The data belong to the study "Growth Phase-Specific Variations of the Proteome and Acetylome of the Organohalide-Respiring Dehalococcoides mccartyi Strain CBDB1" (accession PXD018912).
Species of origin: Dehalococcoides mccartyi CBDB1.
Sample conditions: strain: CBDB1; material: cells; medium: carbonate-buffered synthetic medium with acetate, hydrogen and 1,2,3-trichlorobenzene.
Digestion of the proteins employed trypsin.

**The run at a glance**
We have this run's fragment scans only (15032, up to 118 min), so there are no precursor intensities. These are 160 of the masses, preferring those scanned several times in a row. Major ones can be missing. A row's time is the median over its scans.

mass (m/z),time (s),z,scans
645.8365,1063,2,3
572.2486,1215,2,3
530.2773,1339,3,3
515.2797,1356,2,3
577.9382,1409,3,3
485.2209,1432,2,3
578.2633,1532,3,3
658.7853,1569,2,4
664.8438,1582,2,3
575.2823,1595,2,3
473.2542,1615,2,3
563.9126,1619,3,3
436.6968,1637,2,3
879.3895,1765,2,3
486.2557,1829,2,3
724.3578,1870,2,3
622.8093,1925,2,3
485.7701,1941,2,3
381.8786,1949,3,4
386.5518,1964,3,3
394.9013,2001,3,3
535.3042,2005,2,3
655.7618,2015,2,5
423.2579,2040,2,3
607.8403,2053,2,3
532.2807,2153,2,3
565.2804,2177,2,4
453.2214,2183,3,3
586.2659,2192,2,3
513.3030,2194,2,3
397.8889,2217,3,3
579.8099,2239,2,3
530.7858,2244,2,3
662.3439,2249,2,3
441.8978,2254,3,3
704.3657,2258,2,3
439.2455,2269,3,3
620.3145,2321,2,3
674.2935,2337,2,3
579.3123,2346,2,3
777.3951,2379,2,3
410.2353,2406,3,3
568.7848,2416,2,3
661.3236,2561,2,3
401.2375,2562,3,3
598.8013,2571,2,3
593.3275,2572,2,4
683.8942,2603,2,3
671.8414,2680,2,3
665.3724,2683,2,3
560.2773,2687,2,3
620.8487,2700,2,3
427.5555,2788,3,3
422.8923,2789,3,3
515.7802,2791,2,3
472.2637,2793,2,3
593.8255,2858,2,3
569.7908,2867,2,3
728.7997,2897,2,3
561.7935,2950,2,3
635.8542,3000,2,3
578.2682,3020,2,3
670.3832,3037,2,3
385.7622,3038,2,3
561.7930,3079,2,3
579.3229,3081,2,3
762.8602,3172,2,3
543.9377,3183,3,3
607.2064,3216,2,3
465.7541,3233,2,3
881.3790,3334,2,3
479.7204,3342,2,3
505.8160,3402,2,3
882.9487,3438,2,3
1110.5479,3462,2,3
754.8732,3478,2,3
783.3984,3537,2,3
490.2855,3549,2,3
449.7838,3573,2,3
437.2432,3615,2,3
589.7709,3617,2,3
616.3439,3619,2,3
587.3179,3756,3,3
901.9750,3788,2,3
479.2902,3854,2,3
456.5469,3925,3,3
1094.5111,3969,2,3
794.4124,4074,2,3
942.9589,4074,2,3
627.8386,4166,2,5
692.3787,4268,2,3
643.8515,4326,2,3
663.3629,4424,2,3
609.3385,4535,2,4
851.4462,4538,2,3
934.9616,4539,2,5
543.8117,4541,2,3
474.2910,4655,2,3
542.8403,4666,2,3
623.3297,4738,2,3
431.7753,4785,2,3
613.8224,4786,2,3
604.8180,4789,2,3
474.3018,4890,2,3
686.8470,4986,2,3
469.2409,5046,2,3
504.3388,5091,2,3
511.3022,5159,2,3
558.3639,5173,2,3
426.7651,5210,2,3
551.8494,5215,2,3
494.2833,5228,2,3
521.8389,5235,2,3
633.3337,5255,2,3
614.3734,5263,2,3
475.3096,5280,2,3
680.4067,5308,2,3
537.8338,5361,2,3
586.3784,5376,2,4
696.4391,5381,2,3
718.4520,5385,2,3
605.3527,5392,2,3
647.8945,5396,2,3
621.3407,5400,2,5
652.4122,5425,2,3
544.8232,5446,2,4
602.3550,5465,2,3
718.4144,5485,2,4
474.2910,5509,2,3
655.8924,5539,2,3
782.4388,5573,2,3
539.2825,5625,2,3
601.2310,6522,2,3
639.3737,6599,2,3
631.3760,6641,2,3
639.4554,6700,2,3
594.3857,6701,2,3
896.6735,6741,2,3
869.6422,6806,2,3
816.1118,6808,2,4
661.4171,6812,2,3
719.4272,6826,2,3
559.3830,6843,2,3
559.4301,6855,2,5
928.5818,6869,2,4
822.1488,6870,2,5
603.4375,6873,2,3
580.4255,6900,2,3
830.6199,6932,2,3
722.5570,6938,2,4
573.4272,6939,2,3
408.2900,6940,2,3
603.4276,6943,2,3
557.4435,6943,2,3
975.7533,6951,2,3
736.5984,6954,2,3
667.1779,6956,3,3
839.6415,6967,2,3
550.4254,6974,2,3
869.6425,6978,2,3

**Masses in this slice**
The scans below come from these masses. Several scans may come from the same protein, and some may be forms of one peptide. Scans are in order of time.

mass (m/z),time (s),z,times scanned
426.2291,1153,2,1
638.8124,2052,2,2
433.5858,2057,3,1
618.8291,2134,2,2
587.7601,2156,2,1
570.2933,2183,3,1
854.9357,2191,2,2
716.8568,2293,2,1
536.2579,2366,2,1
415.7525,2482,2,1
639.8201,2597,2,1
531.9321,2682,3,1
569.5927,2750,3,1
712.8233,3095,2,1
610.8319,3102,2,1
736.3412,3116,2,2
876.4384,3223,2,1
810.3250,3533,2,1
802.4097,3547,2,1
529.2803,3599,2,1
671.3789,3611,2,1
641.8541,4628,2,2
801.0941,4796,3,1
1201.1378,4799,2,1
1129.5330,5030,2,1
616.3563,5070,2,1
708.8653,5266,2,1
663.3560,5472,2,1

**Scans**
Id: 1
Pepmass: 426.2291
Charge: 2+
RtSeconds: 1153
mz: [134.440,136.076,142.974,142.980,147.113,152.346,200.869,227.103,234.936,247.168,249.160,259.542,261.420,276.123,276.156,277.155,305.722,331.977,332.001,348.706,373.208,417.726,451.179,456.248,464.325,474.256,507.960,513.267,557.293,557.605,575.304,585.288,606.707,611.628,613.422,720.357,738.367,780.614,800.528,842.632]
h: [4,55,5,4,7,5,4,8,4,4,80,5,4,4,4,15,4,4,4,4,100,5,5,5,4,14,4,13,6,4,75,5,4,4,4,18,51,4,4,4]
Assignments:
147.11: y1 +K
276.16: y2 +E
373.21: y3 +P
474.26: y4 +T
575.30: y5 +T
738.37: y6 +Y
277.16: b2 +LY
456.25: y4-H2O
557.29: y5-H2O
720.36: y6-H2O
249.16: a2
227.10: internal PE
136.08: imm. Y
First choice: LYTTPEK [99%]

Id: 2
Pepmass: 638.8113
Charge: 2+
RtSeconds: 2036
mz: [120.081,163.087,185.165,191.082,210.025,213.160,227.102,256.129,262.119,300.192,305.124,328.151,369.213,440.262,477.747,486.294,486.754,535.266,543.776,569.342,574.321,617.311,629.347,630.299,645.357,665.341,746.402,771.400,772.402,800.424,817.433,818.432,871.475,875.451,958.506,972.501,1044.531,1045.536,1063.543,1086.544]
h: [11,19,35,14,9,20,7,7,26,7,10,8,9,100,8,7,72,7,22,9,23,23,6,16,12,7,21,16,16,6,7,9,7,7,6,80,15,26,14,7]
Assignments: no assignments
First choice: unidentified

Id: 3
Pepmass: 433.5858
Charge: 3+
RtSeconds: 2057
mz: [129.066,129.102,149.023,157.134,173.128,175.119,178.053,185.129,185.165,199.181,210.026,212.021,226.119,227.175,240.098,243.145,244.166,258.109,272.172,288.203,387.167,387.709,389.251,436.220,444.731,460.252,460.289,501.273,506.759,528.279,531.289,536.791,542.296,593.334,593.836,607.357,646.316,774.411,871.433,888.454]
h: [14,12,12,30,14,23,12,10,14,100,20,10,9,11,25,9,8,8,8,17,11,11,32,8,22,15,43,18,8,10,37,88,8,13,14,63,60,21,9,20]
Assignments:
175.12: y1 +R
272.17: y2 +P
460.25: y4 +ST
531.29: y5 +A
646.32: y6 +D
774.41: y7 +K
387.71: y7++
888.45: y8 +N
444.73: y8++
501.27: y9++ +L
536.79: y10++ +A
593.33: y11++ +I
227.18: b2 +LI
871.43: y8-NH3
436.22: y8-NH3++
528.28: y10-NH3++
199.18: a2
157.13: internal IA-CO
185.13: internal IA
243.15: internal NK
593.84: y11++ M+1
First choice: LIALNKDASTPR [99%]

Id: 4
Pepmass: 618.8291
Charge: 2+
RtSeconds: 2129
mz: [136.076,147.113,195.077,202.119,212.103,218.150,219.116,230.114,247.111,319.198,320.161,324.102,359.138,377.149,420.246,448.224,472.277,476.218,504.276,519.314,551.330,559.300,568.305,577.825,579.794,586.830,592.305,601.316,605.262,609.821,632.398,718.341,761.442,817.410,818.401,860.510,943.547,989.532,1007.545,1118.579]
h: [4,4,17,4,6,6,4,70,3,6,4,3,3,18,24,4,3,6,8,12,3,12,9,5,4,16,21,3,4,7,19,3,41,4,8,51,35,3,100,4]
Assignments:
147.11: y1 +K
218.15: y2 +A
319.20: y3 +T
420.25: y4 +T
519.31: y5 +V
632.40: y6 +L
761.44: y7 +E
860.51: y8 +V
1007.55: y9 +M(ox)
504.28: y9++
568.31: y10++ +Q
230.11: b2 +TQ
377.15: b3 +M(ox)
476.22: b4 +V
605.26: b5 +E
718.34: b6 +L
817.41: b7 +V
943.55: y9-CH4SO
989.53: y9-H2O
472.28: y9-CH4SO++
1118.58: y10-NH3
559.30: y10-H2O++
212.10: b2-H2O
359.14: b3-H2O
202.12: a2
448.22: a4
586.83: parent-CH4SO++
609.82: parent-H2O++
219.12: internal M(ox)V-CO
247.11: internal M(ox)V
First choice: TQM(ox)VELVTTAK [99%]

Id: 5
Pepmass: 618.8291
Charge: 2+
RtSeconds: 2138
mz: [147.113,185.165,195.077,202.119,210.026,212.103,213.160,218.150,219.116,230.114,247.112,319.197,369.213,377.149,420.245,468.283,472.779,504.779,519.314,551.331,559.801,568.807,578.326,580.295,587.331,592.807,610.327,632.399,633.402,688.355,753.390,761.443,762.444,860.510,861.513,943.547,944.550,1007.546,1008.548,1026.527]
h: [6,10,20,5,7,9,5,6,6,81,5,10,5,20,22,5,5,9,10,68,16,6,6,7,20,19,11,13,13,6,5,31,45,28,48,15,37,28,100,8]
The same precursor as scan 4 and at about the same time. Shared peaks include that scan's y2, y3, y4, y5, y6, y7, y8 and y9.
Assignments:
147.11: y1 +K
218.15: y2 +A
319.20: y3 +T
420.25: y4 +T
519.31: y5 +V
632.40: y6 +L
761.44: y7 +E
860.51: y8 +V
1007.55: y9 +M(ox)
230.11: b2 +TQ
377.15: b3 +M(ox)
943.55: y9-CH4SO
212.10: b2-H2O
202.12: a2
First choice: TQM(ox)VELVTTAK [99%]

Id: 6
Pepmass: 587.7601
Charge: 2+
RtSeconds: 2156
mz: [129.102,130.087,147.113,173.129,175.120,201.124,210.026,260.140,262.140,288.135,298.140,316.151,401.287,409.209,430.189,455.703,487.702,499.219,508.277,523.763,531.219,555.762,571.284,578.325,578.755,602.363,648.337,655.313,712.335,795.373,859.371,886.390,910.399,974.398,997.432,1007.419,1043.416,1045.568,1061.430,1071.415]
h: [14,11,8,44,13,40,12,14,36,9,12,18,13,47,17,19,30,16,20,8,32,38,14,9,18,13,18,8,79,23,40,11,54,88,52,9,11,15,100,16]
Assignments:
147.11: y1 +K
262.14: y2 +D
409.21: y3 +F
508.28: y4 +V
655.31: y5 +M(ox)
712.34: y6 +G
859.37: y7 +M(ox)
430.19: y7++
974.40: y8 +D
487.70: y8++
1061.43: y9 +S
531.22: y9++
201.12: b2 +LS
316.15: b3 +D
129.10: y1-H2O
130.09: y1-NH3
648.34: y6-CH4SO
795.37: y7-CH4SO
910.40: y8-CH4SO
455.70: y8-CH4SO++
997.43: y9-CH4SO
1043.42: y9-H2O
499.22: y9-CH4SO++
298.14: b3-H2O
173.13: a2
555.76: parent-CH4SO++
578.76: parent-H2O++
First choice: LSDM(ox)GM(ox)VFDK [99%]

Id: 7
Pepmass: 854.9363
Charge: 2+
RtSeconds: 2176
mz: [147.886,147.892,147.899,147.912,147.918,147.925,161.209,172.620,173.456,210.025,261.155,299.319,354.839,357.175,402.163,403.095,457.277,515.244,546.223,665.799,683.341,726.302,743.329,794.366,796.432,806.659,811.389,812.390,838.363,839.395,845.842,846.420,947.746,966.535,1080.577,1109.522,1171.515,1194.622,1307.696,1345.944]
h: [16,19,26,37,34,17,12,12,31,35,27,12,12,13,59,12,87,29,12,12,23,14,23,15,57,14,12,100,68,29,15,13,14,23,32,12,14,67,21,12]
Assignments:
261.16: y2 +NK
457.28: y4 +PV
796.43: y7 +PNQ
966.54: y9 +IG
1080.58: y10 +N
1194.62: y11 +N
1307.70: y12 +I
402.16: b4
515.24: b5 +I
743.33: b7 +NN
726.30: b7-NH3
839.40: b8-NH3
846.42: parent-NH3++
357.18: internal NEI
First choice: ASNEINNIGPNQPVNK [45%] / ASNEINNLGPNQPVNK [45%]
I/L variants: identical fragment masses.

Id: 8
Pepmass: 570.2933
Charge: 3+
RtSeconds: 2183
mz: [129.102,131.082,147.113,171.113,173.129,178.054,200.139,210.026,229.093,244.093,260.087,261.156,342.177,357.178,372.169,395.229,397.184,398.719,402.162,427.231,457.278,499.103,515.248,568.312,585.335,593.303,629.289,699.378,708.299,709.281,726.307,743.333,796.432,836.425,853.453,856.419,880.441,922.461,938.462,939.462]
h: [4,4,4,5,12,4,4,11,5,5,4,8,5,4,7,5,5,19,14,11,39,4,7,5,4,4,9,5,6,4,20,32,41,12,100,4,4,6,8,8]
Assignments:
147.11: y1 +K
261.16: y2 +N
131.08: y2++
457.28: y4 +PV
585.34: y5 +Q
699.38: y6 +N
796.43: y7 +P
398.72: y7++
853.45: y8 +G
427.23: y8++
402.16: b4
515.25: b5 +I
629.29: b6 +N
743.33: b7 +N
856.42: b8 +I
129.10: y1-H2O
568.31: y5-NH3
836.43: y8-NH3
726.31: b7-NH3
171.11: internal IG
229.09: internal NN
244.09: internal NE
342.18: internal INN
357.18: internal NEI
397.18: internal GPNQ
First choice: ASNEINNIGPNQPVNK [50%] / ASNEINNLGPNQPVNK [50%]
I/L variants: identical fragment masses.

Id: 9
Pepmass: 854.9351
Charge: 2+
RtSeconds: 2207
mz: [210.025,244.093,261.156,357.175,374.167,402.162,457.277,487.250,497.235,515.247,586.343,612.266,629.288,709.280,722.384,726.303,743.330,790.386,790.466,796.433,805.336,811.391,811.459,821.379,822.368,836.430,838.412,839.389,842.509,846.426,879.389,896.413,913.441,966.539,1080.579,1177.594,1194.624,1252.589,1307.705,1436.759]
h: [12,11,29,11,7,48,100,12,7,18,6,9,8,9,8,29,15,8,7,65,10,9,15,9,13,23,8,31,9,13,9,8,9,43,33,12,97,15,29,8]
Assignments:
261.16: y2 +NK
457.28: y4 +PV
796.43: y7 +PNQ
966.54: y9 +IG
1080.58: y10 +N
1194.62: y11 +N
1307.71: y12 +I
1436.76: y13 +E
402.16: b4
515.25: b5 +I
629.29: b6 +N
743.33: b7 +N
913.44: b9 +IG
1252.59: b12 +PNQ
836.43: y8-NH3
1177.59: y11-NH3
497.24: b5-H2O
612.27: b6-NH3
726.30: b7-NH3
838.41: b8-H2O
839.39: b8-NH3
896.41: b9-NH3
374.17: a4
487.25: a5
846.43: parent-NH3++
244.09: internal NE
357.18: internal NEI
First choice: ASNEINNIGPNQPVNK [50%] / ASNEINNLGPNQPVNK [50%]
I/L variants: identical fragment masses.

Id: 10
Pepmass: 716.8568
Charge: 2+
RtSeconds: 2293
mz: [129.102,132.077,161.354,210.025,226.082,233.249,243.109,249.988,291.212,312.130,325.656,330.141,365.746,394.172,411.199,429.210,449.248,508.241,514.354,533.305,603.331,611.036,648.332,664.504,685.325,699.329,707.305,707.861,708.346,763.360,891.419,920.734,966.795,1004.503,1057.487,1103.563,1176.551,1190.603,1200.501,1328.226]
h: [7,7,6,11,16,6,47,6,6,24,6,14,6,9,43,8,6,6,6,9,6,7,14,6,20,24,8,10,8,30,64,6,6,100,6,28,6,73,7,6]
Assignments: no assignments
First choice: unassigned

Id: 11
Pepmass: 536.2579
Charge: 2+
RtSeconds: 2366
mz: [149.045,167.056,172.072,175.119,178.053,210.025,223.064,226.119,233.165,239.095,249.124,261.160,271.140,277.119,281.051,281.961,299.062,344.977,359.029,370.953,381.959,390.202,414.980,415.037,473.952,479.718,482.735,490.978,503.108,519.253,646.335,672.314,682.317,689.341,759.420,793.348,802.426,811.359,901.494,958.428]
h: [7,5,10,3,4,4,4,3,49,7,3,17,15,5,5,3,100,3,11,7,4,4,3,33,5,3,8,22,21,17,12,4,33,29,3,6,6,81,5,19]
Assignments:
175.12: y1 +R
519.25: y4 +SQE
682.32: y5 +Y
811.36: y6 +E
958.43: y7 +F
479.72: y7++
261.16: b2 +LF
390.20: b3 +E
793.35: y6-H2O
233.17: a2
First choice: LFEYSQER [99%]

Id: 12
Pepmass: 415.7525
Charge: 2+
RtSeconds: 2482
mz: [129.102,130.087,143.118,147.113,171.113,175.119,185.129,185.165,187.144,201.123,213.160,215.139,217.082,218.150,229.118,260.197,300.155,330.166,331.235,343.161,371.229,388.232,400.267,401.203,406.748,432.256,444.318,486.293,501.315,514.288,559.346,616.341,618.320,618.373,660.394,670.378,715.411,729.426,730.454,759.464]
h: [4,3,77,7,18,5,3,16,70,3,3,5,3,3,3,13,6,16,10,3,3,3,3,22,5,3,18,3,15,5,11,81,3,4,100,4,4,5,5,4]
Assignments:
147.11: y1 +K
260.20: y2 +L
331.24: y3 +A
444.32: y4 +L
559.35: y5 +D
660.39: y6 +T
759.46: y7 +V
171.11: b2 +AV
129.10: y1-H2O
130.09: y1-NH3
371.23: y7-H2O++
143.12: a2
406.75: parent-H2O++
185.13: internal LA
201.12: internal VT
217.08: internal TD
229.12: internal DL
300.16: internal DLA
401.20: internal TDLA
First choice: AVTDLALK [99%]
Probable co-eluting peptide: TIDLNVR, charge 2, m/z 415.74; its peaks: y1 175.12, b2 215.14, b3 330.17, y3 388.23, y4 501.32, y5 616.34, y6 729.43

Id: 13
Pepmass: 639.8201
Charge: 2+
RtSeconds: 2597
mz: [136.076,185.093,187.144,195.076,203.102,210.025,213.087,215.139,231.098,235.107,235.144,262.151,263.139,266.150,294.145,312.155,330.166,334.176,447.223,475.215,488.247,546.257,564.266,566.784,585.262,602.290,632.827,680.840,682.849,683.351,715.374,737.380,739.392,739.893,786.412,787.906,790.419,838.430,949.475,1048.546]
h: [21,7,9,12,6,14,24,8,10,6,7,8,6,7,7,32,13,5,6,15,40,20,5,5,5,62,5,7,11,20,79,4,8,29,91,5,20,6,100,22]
Assignments:
262.15: y2 +SR
488.25: y4 +PE
602.29: y5 +N
715.37: y6 +I
786.41: y7 +A
949.48: y8 +Y
1048.55: y9 +V
231.10: b2 +ET
330.17: b3 +V
564.27: b5 +YA
585.26: y5-NH3
566.78: y10-NH3++
213.09: b2-H2O
312.16: b3-H2O
475.22: b4-H2O
546.26: b5-H2O
203.10: a2
235.11: internal YA
235.14: internal VY-CO
263.14: internal VY
334.18: internal VYA
136.08: imm. Y
First choice: ETVYAINPESR [99%]

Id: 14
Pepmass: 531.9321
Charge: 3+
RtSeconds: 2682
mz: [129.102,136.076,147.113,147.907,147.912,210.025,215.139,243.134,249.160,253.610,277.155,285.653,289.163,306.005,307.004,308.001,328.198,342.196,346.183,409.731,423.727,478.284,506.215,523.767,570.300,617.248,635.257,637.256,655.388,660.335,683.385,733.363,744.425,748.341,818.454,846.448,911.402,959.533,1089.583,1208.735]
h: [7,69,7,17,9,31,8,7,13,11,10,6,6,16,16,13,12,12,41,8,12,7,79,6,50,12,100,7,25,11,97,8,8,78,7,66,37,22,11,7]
Assignments:
289.16: y3 +GGR
346.18: y4 +G
506.22: y5 +C(cam)
253.61: y5++
635.26: y6 +E
748.34: y7 +L
911.40: y8 +Y
570.30: b5
285.65: b5++
683.39: b6 +I
342.20: b6++
846.45: b7 +Y
423.73: b7++
959.53: b8 +L
617.25: y6-H2O
655.39: a6
818.45: a7
215.14: internal LE-CO
243.13: internal LE
249.16: internal IY-CO
277.16: internal IY
136.08: imm. Y
First choice: VRGEQIYLEC(cam)GGGR [99%]

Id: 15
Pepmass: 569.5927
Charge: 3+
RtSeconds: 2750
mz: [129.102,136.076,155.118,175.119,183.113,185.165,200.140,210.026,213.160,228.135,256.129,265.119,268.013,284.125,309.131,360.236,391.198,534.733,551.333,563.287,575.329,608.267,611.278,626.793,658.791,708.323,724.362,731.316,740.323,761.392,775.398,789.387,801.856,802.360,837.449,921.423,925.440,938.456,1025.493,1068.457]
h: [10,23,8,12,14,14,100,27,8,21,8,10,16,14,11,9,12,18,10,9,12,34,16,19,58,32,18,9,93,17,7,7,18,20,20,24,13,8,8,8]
Assignments:
175.12: y1 +R
360.24: y3 +GK
575.33: y5 +SQ
761.39: y7 +GE
921.42: y8 +C(cam)
1068.46: y9 +M(ox)
534.73: y9++
608.27: y10++ +F
658.79: y11++ +T
740.32: y12++ +Y
228.14: b2 +NL
391.20: b3 +Y
626.79: y11-CH4SO++
708.32: y12-CH4SO++
731.32: y12-H2O++
200.14: a2
265.12: internal YT
136.08: imm. Y
First choice: NLYTFM(ox)C(cam)GESQGKR [99%]

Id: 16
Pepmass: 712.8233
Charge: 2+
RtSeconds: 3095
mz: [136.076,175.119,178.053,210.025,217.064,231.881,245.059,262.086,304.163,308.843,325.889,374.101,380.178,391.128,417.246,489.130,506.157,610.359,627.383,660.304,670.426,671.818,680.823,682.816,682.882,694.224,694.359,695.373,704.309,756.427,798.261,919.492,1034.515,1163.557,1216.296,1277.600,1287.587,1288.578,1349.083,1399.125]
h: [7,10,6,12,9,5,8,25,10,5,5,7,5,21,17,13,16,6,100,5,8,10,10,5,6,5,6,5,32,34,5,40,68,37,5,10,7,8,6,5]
Assignments:
175.12: y1 +R
304.16: y2 +E
417.25: y3 +L
627.38: y5 +PI
756.43: y6 +E
919.49: y7 +Y
1034.52: y8 +D
1163.56: y9 +E
1277.60: y10 +N
262.09: b2 +M(ox)N
391.13: b3 +E
506.16: b4 +D
798.26: b6 +YE
610.36: y5-NH3
245.06: b2-NH3
374.10: b3-NH3
489.13: b4-NH3
680.82: parent-CH4SO++
704.31: parent-NH3++
136.08: imm. Y
First choice: M(ox)NEDYEPILER [99%]

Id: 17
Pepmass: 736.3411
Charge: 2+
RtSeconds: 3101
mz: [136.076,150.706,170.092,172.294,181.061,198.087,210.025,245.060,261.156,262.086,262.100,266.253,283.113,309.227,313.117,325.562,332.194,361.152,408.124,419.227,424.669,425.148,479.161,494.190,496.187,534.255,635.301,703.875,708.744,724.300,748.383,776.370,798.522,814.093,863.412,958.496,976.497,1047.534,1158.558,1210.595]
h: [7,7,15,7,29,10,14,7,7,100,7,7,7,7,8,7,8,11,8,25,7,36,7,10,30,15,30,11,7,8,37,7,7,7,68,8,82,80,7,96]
Assignments:
419.23: y4
534.26: y5 +D
635.30: y6 +T
748.38: y7 +L
863.41: y8 +D
976.50: y9 +L
1047.53: y10 +A
1210.60: y11 +Y
262.09: b2 +NM(ox)
425.15: b3 +Y
496.19: b4 +A
724.30: b6 +LD
958.50: y9-H2O
198.09: b2-CH4SO
245.06: b2-NH3
361.15: b3-CH4SO
408.12: b3-NH3
479.16: b4-NH3
136.08: imm. Y
First choice: NM(ox)YALDLTDGSQK [99%]

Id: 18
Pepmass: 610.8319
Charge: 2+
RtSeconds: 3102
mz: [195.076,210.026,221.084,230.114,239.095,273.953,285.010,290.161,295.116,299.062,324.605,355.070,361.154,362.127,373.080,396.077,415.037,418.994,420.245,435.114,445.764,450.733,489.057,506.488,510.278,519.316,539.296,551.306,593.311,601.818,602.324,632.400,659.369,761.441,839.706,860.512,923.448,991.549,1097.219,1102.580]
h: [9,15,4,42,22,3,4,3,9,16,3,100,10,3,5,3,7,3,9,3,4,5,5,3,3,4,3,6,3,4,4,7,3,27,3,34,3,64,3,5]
Against scan 4, this peptide measures about 15.99 Da lighter. Shared peaks include that scan's b2, y4, y5, y6, y7 and y8. Shifted by that mass: that scan's b3 to 361.15, y9 to 991.55.
Assignments:
420.25: y4
519.32: y5 +V
632.40: y6 +L
761.44: y7 +E
860.51: y8 +V
991.55: y9 +M
230.11: b2 +TQ
361.15: b3 +M
1102.58: y10-NH3
551.31: y10-H2O++
602.32: parent-NH3++
First choice: TQMVELVTTAK [99%]

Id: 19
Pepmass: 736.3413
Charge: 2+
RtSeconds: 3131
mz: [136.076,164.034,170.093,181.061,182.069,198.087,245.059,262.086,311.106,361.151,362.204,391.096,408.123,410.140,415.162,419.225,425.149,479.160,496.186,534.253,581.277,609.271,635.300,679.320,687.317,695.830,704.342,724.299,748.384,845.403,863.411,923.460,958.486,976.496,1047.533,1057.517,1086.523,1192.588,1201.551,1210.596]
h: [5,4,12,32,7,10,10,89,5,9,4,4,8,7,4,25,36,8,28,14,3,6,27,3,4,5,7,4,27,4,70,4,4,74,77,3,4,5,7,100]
The same precursor as scan 17. Shared peaks include scan 17's y4, y5, y6, y7, y8, y9, y10 and y11.
Assignments:
362.20: y3 +SQK
419.23: y4 +G
534.25: y5 +D
635.30: y6 +T
748.38: y7 +L
863.41: y8 +D
976.50: y9 +L
1047.53: y10 +A
1210.60: y11 +Y
679.32: y12++ +M(ox)
262.09: b2 +NM(ox)
425.15: b3 +Y
496.19: b4 +A
609.27: b5 +L
724.30: b6 +D
845.40: y8-H2O
958.49: y9-H2O
1192.59: y11-H2O
198.09: b2-CH4SO
245.06: b2-NH3
361.15: b3-CH4SO
408.12: b3-NH3
479.16: b4-NH3
581.28: a5
704.34: parent-CH4SO++
311.11: internal M(ox)Y
136.08: imm. Y
First choice: NM(ox)YALDLTDGSQK [99%]

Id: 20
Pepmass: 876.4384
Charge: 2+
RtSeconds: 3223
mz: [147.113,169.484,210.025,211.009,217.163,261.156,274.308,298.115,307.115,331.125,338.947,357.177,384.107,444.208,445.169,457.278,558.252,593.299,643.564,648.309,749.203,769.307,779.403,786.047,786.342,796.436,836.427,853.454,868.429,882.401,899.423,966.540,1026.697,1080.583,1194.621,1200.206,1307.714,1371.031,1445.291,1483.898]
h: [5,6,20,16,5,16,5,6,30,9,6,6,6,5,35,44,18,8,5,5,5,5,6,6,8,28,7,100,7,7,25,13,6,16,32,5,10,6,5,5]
Assignments:
147.11: y1 +K
261.16: y2 +N
457.28: y4 +PV
796.44: y7 +PNQ
853.45: y8 +G
966.54: y9 +I
1080.58: y10 +N
1194.62: y11 +N
1307.71: y12 +I
445.17: b4
558.25: b5 +I
786.34: b7 +NN
899.42: b8 +I
779.40: y7-NH3
836.43: y8-NH3
298.12: b3-H2O
769.31: b7-NH3
882.40: b8-NH3
331.13: internal SNE
357.18: internal NEI
444.21: internal SNEI
First choice: (carb)-ASNEINNIGPNQPVNK [70%]

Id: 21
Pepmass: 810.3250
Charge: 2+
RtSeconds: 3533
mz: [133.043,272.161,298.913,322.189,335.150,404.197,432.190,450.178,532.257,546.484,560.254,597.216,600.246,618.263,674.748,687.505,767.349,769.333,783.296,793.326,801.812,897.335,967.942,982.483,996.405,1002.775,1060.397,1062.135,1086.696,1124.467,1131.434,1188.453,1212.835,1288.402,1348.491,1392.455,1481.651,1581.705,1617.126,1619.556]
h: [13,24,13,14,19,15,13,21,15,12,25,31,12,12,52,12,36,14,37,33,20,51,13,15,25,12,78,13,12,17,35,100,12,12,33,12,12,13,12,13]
Assignments:
335.15: y2 +C(cam)R
450.18: y3 +D
597.22: y4 +M(ox)
783.30: y5 +W
897.34: y6 +N
1060.40: y7 +Y
1131.43: y8 +A
1188.45: y9 +G
1348.49: y10 +C(cam)
674.75: y10++
272.16: b3 +TGL
432.19: b4 +C(cam)
560.25: b6 +GA
996.41: y7-CH4SO
404.20: a4
532.26: a6
801.81: parent-NH3++
133.04: imm. C(cam)
First choice: TGLC(cam)GAYNWM(ox)DC(cam)R [99%]

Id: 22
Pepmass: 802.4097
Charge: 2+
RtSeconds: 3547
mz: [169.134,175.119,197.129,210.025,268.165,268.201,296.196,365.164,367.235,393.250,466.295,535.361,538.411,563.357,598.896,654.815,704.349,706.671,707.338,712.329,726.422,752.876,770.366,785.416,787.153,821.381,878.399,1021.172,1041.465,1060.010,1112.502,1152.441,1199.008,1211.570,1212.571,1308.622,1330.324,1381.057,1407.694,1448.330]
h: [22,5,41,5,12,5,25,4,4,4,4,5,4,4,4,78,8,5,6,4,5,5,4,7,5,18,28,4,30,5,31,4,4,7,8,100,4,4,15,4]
Assignments:
175.12: y1 +R
821.38: y7
878.40: y8 +G
1041.47: y9 +Y
1112.50: y10 +A
1211.57: y11 +V
1308.62: y12 +P
654.82: y12++
1407.69: y13 +V
704.35: y13++
752.88: y14++ +P
197.13: b2 +VP
296.20: b3 +V
393.25: b4 +P
563.36: b6 +VA
726.42: b7 +Y
169.13: a2
268.20: a3
535.36: a6
268.17: internal PVA
367.24: internal VPVA
1212.57: y11 M+1
First choice: VPVPVAYGPAYEGER [99%]

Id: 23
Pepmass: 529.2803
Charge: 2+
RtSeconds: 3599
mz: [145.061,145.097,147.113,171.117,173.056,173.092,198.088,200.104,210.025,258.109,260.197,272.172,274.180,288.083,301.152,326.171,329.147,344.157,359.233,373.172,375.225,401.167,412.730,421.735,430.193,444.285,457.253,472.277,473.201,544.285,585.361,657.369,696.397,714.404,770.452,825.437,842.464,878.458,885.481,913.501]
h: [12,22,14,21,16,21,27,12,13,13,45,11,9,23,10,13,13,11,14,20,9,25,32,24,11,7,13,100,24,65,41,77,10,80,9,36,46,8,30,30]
Assignments: no assignments
First choice: unknown

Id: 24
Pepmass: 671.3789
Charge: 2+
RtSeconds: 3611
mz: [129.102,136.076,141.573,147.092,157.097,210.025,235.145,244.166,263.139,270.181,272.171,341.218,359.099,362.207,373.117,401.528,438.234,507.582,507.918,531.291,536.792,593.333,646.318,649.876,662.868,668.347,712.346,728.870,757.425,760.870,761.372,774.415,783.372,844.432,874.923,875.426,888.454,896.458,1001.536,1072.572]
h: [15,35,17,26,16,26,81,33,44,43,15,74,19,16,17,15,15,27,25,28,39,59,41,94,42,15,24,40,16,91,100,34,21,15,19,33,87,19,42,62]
Relative to scan 3, this peptide measures about 43.01 Da heavier. The peaks in common include scan 3's y2, y5, y6, y7, y8, y10++ and y11++. Shifted by that mass: scan 3's b2 to 270.18.
Assignments:
272.17: y2 +PR
531.29: y5 +AST
646.32: y6 +D
774.42: y7 +K
888.45: y8 +N
1001.54: y9 +L
1072.57: y10 +A
536.79: y10++
593.33: y11++ +I
157.10: b1 +(carb)-L
270.18: b2 +I
341.22: b3 +A
129.10: a1
662.87: parent-NH3++
First choice: (carb)-LIALNKDASTPR [85%]

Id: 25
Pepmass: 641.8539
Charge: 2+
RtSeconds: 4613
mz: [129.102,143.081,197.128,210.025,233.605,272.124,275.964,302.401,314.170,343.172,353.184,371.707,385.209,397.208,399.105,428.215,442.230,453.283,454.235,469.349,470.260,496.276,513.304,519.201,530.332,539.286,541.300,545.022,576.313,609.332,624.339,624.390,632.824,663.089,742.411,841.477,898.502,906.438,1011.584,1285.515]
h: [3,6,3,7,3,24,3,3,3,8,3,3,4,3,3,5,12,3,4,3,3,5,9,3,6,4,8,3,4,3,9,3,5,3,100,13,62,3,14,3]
Assignments:
530.33: y4
742.41: y6 +PD
371.71: y6++
841.48: y7 +V
898.50: y8 +G
1011.58: y9 +L
143.08: b2 +AA
272.12: b3 +E
385.21: b4 +L
442.23: b5 +G
541.30: b6 +V
513.30: y4-NH3
197.13: internal VP
314.17: internal AEL
First choice: AAELGVPDLLER [99%]

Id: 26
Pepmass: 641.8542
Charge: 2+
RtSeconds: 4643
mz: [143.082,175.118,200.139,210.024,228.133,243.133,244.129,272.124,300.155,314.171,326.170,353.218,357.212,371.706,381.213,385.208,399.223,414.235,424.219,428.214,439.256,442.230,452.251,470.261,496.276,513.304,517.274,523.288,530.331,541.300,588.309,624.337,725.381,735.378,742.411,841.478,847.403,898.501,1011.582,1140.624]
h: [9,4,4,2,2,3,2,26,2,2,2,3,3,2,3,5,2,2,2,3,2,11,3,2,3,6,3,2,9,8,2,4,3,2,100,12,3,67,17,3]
The same precursor as scan 25. The peaks in common include that scan's b5, b6, y4, y6, y6++, y7, y8 and y9.
Assignments:
175.12: y1 +R
530.33: y4 +LLE
742.41: y6 +PD
371.71: y6++
841.48: y7 +V
898.50: y8 +G
1011.58: y9 +L
1140.62: y10 +E
143.08: b2 +AA
272.12: b3 +E
385.21: b4 +L
442.23: b5 +G
541.30: b6 +V
513.30: y4-NH3
725.38: y6-NH3
424.22: b5-H2O
523.29: b6-H2O
244.13: a3
357.21: a4
414.24: a5
243.13: internal EL
300.16: internal ELG
314.17: internal AEL
326.17: internal PDL
399.22: internal ELGV
439.26: internal PDLL
First choice: AAELGVPDLLER [99%]

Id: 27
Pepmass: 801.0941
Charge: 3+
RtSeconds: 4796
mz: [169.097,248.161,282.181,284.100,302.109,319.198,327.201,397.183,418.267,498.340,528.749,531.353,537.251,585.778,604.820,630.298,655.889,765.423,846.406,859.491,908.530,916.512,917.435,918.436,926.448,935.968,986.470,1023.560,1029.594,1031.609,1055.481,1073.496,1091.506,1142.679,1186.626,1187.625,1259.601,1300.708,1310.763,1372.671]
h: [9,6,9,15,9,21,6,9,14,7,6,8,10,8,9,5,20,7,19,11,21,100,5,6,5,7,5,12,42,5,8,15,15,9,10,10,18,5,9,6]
Assignments:
248.16: y2 +TK
319.20: y3 +A
418.27: y4 +V
531.35: y5 +I
859.49: y8 +DNV
916.51: y9 +G
1029.59: y10 +L
1142.68: y11 +L
1310.76: y13 +PA
655.89: y13++
327.20: b3 +VIN
846.41: b8
917.44: b9 +A
1091.51: b11 +SS
1259.60: b13 +PA
1372.67: b14 +L
986.47: b10-H2O
1073.50: b11-H2O
169.10: internal PA
282.18: internal PAL
918.44: b9 M+1
First choice: VINM(ox)TDGVASSPALLGDNVIVATK [99%]

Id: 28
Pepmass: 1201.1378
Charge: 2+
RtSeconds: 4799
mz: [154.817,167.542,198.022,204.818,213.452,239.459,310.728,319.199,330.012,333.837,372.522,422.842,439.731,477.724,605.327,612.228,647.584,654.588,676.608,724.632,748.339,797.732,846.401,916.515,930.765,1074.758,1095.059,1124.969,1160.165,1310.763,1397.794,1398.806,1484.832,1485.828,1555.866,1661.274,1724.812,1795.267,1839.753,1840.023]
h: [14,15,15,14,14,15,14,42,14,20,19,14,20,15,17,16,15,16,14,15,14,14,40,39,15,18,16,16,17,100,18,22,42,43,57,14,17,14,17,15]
Same neutral mass as scan 27, at another charge and at about the same time. The peaks in common include that scan's b8, y3, y9 and y13.
Assignments:
319.20: y3 +ATK
916.52: y9
1310.76: y13
1397.79: y14 +S
1484.83: y15 +S
1555.87: y16 +A
1095.06: y22++
846.40: b8
1398.81: y14 M+1
1485.83: y15 M+1
First choice: VINM(ox)TDGVASSPALLGDNVIVATK [90%]

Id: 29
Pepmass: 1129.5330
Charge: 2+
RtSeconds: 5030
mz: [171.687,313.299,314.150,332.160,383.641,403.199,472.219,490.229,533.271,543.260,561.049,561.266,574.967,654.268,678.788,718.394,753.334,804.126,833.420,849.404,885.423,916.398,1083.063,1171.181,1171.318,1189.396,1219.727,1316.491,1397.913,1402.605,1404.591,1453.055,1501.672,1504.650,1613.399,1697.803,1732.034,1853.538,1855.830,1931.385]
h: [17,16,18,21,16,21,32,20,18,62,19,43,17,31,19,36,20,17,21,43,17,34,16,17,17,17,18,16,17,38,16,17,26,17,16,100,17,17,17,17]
Assignments:
654.27: y5
753.33: y6 +V
916.40: y7 +Y
1402.61: y12
1501.67: y13 +V
1697.80: y15 +PV
849.40: y15++
332.16: b3 +SPF
403.20: b4 +A
490.23: b5 +S
561.27: b6 +A
314.15: b3-H2O
472.22: b5-H2O
543.26: b6-H2O
533.27: a6
First choice: SPFASAPVVDNGTVYVGC(cam)FDR [90%]

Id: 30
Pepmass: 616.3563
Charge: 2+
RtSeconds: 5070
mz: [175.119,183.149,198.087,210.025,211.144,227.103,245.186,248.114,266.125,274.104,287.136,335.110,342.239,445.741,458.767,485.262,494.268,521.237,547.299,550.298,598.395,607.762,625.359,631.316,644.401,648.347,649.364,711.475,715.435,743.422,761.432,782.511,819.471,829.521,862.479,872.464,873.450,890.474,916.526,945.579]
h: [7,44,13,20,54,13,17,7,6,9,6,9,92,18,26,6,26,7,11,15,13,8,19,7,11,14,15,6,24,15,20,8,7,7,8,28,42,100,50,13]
Assignments:
245.19: y2 +LI
342.24: y3 +P
266.13: b2 +QH
547.30: b5 +PAL
648.35: b6 +T
761.43: b7 +L
890.47: b8 +E
445.74: b8++
494.27: b9++ +P
248.11: b2-H2O
631.32: b6-NH3
743.42: b7-H2O
872.46: b8-H2O
873.45: b8-NH3
485.26: b9-H2O++
862.48: a8
183.15: internal PL-CO
211.14: internal PL
227.10: internal EP
625.36: internal PALTLE
First choice: QHPALTLEPLI [99%]

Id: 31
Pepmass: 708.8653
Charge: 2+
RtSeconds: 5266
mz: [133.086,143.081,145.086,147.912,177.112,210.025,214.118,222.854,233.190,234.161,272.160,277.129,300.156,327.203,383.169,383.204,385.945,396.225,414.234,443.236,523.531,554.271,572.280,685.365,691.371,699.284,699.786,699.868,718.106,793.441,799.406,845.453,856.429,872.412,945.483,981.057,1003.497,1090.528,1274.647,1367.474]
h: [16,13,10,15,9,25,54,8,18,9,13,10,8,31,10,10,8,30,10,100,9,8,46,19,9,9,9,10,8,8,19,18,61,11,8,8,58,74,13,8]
Assignments:
443.24: y4
572.28: y5 +E
685.37: y6 +I
799.41: y7 +N
856.43: y8 +G
1003.50: y9 +F
1090.53: y10 +S
1274.65: y12 +AL
143.08: b1 +(carb)-V
214.12: b2 +A
327.20: b3 +L
414.23: b4 +S
845.45: b8
554.27: y5-H2O
396.23: b4-H2O
272.16: internal ALS
First choice: (carb)-VALSFGNIEPGNR [90%]

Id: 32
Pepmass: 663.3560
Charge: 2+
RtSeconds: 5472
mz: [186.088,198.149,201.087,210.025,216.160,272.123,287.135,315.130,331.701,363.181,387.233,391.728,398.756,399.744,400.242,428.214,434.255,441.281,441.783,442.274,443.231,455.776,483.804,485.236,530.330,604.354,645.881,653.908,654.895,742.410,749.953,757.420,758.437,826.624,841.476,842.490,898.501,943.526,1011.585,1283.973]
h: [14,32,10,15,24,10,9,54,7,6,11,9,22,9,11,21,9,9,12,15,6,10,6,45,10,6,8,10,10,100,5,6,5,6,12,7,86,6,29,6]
Compared with scan 26, this peptide measures about 43.00 Da heavier. Recurring here: that scan's y4, y6, y7, y8 and y9. Moved by the same mass: that scan's b2 to 186.09, b3 to 315.13, b4 to 428.21, b5 to 485.24.
Assignments:
530.33: y4
742.41: y6 +PD
841.48: y7 +V
898.50: y8 +G
1011.59: y9 +L
186.09: b2 +(carb)-AA
315.13: b3 +E
428.21: b4 +L
485.24: b5 +G
287.14: a3
201.09: internal AE
First choice: (carb)-AAELGVPDLLER [90%]

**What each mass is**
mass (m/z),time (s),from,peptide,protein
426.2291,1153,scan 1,LYTTPEK,codH
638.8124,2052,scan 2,not assigned,-
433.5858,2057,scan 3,LIALNKDASTPR,Pyrrolo-quinoline quinone repeat domain-containing protein (A0A916KMR9)
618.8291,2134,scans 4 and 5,TQM(ox)VELVTTAK,codH
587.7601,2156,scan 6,LSDM(ox)GM(ox)VFDK,codH
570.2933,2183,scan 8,ASNEINNIGPNQPVNK (I or L uncertain),codH
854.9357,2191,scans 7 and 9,ASNEINNIGPNQPVNK (I or L uncertain),codH
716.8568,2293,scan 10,not assigned,-
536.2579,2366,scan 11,LFEYSQER,codH
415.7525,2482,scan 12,AVTDLALK,Pyrrolo-quinoline quinone repeat domain-containing protein (A0A916KMR9)
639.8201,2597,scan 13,ETVYAINPESR,Pyrrolo-quinoline quinone repeat domain-containing protein (A0A916KMR9)
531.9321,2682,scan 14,VRGEQIYLEC(cam)GGGR,codH
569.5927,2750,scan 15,NLYTFM(ox)C(cam)GESQGKR,codH
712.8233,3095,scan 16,M(ox)NEDYEPILER,codH
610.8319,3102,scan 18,TQMVELVTTAK,codH
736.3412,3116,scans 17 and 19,NM(ox)YALDLTDGSQK,Pyrrolo-quinoline quinone repeat domain-containing protein (A0A916KMR9)
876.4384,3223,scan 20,(carb)-ASNEINNIGPNQPVNK (uncertain),"codH, if the peptide is right"
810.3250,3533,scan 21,TGLC(cam)GAYNWM(ox)DC(cam)R,codH
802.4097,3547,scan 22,VPVPVAYGPAYEGER,codH
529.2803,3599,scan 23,not assigned,-
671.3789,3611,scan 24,(carb)-LIALNKDASTPR,Pyrrolo-quinoline quinone repeat domain-containing protein (A0A916KMR9)
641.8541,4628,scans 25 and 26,AAELGVPDLLER,codH
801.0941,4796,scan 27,VINM(ox)TDGVASSPALLGDNVIVATK,Pyrrolo-quinoline quinone repeat domain-containing protein (A0A916KMR9)
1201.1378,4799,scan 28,VINM(ox)TDGVASSPALLGDNVIVATK,Pyrrolo-quinoline quinone repeat domain-containing protein (A0A916KMR9)
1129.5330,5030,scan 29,SPFASAPVVDNGTVYVGC(cam)FDR,Pyrrolo-quinoline quinone repeat domain-containing protein (A0A916KMR9)
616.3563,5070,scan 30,QHPALTLEPLI,codH
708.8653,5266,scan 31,(carb)-VALSFGNIEPGNR,codH
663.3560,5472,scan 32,(carb)-AAELGVPDLLER,codH

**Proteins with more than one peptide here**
- Scans 1, 4, 5, 6, 7, 8, 9, 11, 14, 15, 16, 18, 21, 22, 25, 26, 30, 31 and 32: 13 peptides of CO-methylating acetyl-CoA synthase (codH, A0A916KM69). These scans cover residues 60-69, 176-189, 227-239, 242-249, 323-362, 400-410, 472-478, 530-558, 691-702 and 723-733 of its 733 residues. Scan 20 may belong here too.
- Scans 3, 12, 13, 17, 19, 24, 27, 28 and 29: 6 peptides of Pyrrolo-quinoline quinone repeat domain-containing protein (cbdbA1016, A0A916KMR9). These scans cover residues 56-67, 211-244, 286-309, 325-332 and 352-362 of its 371 residues.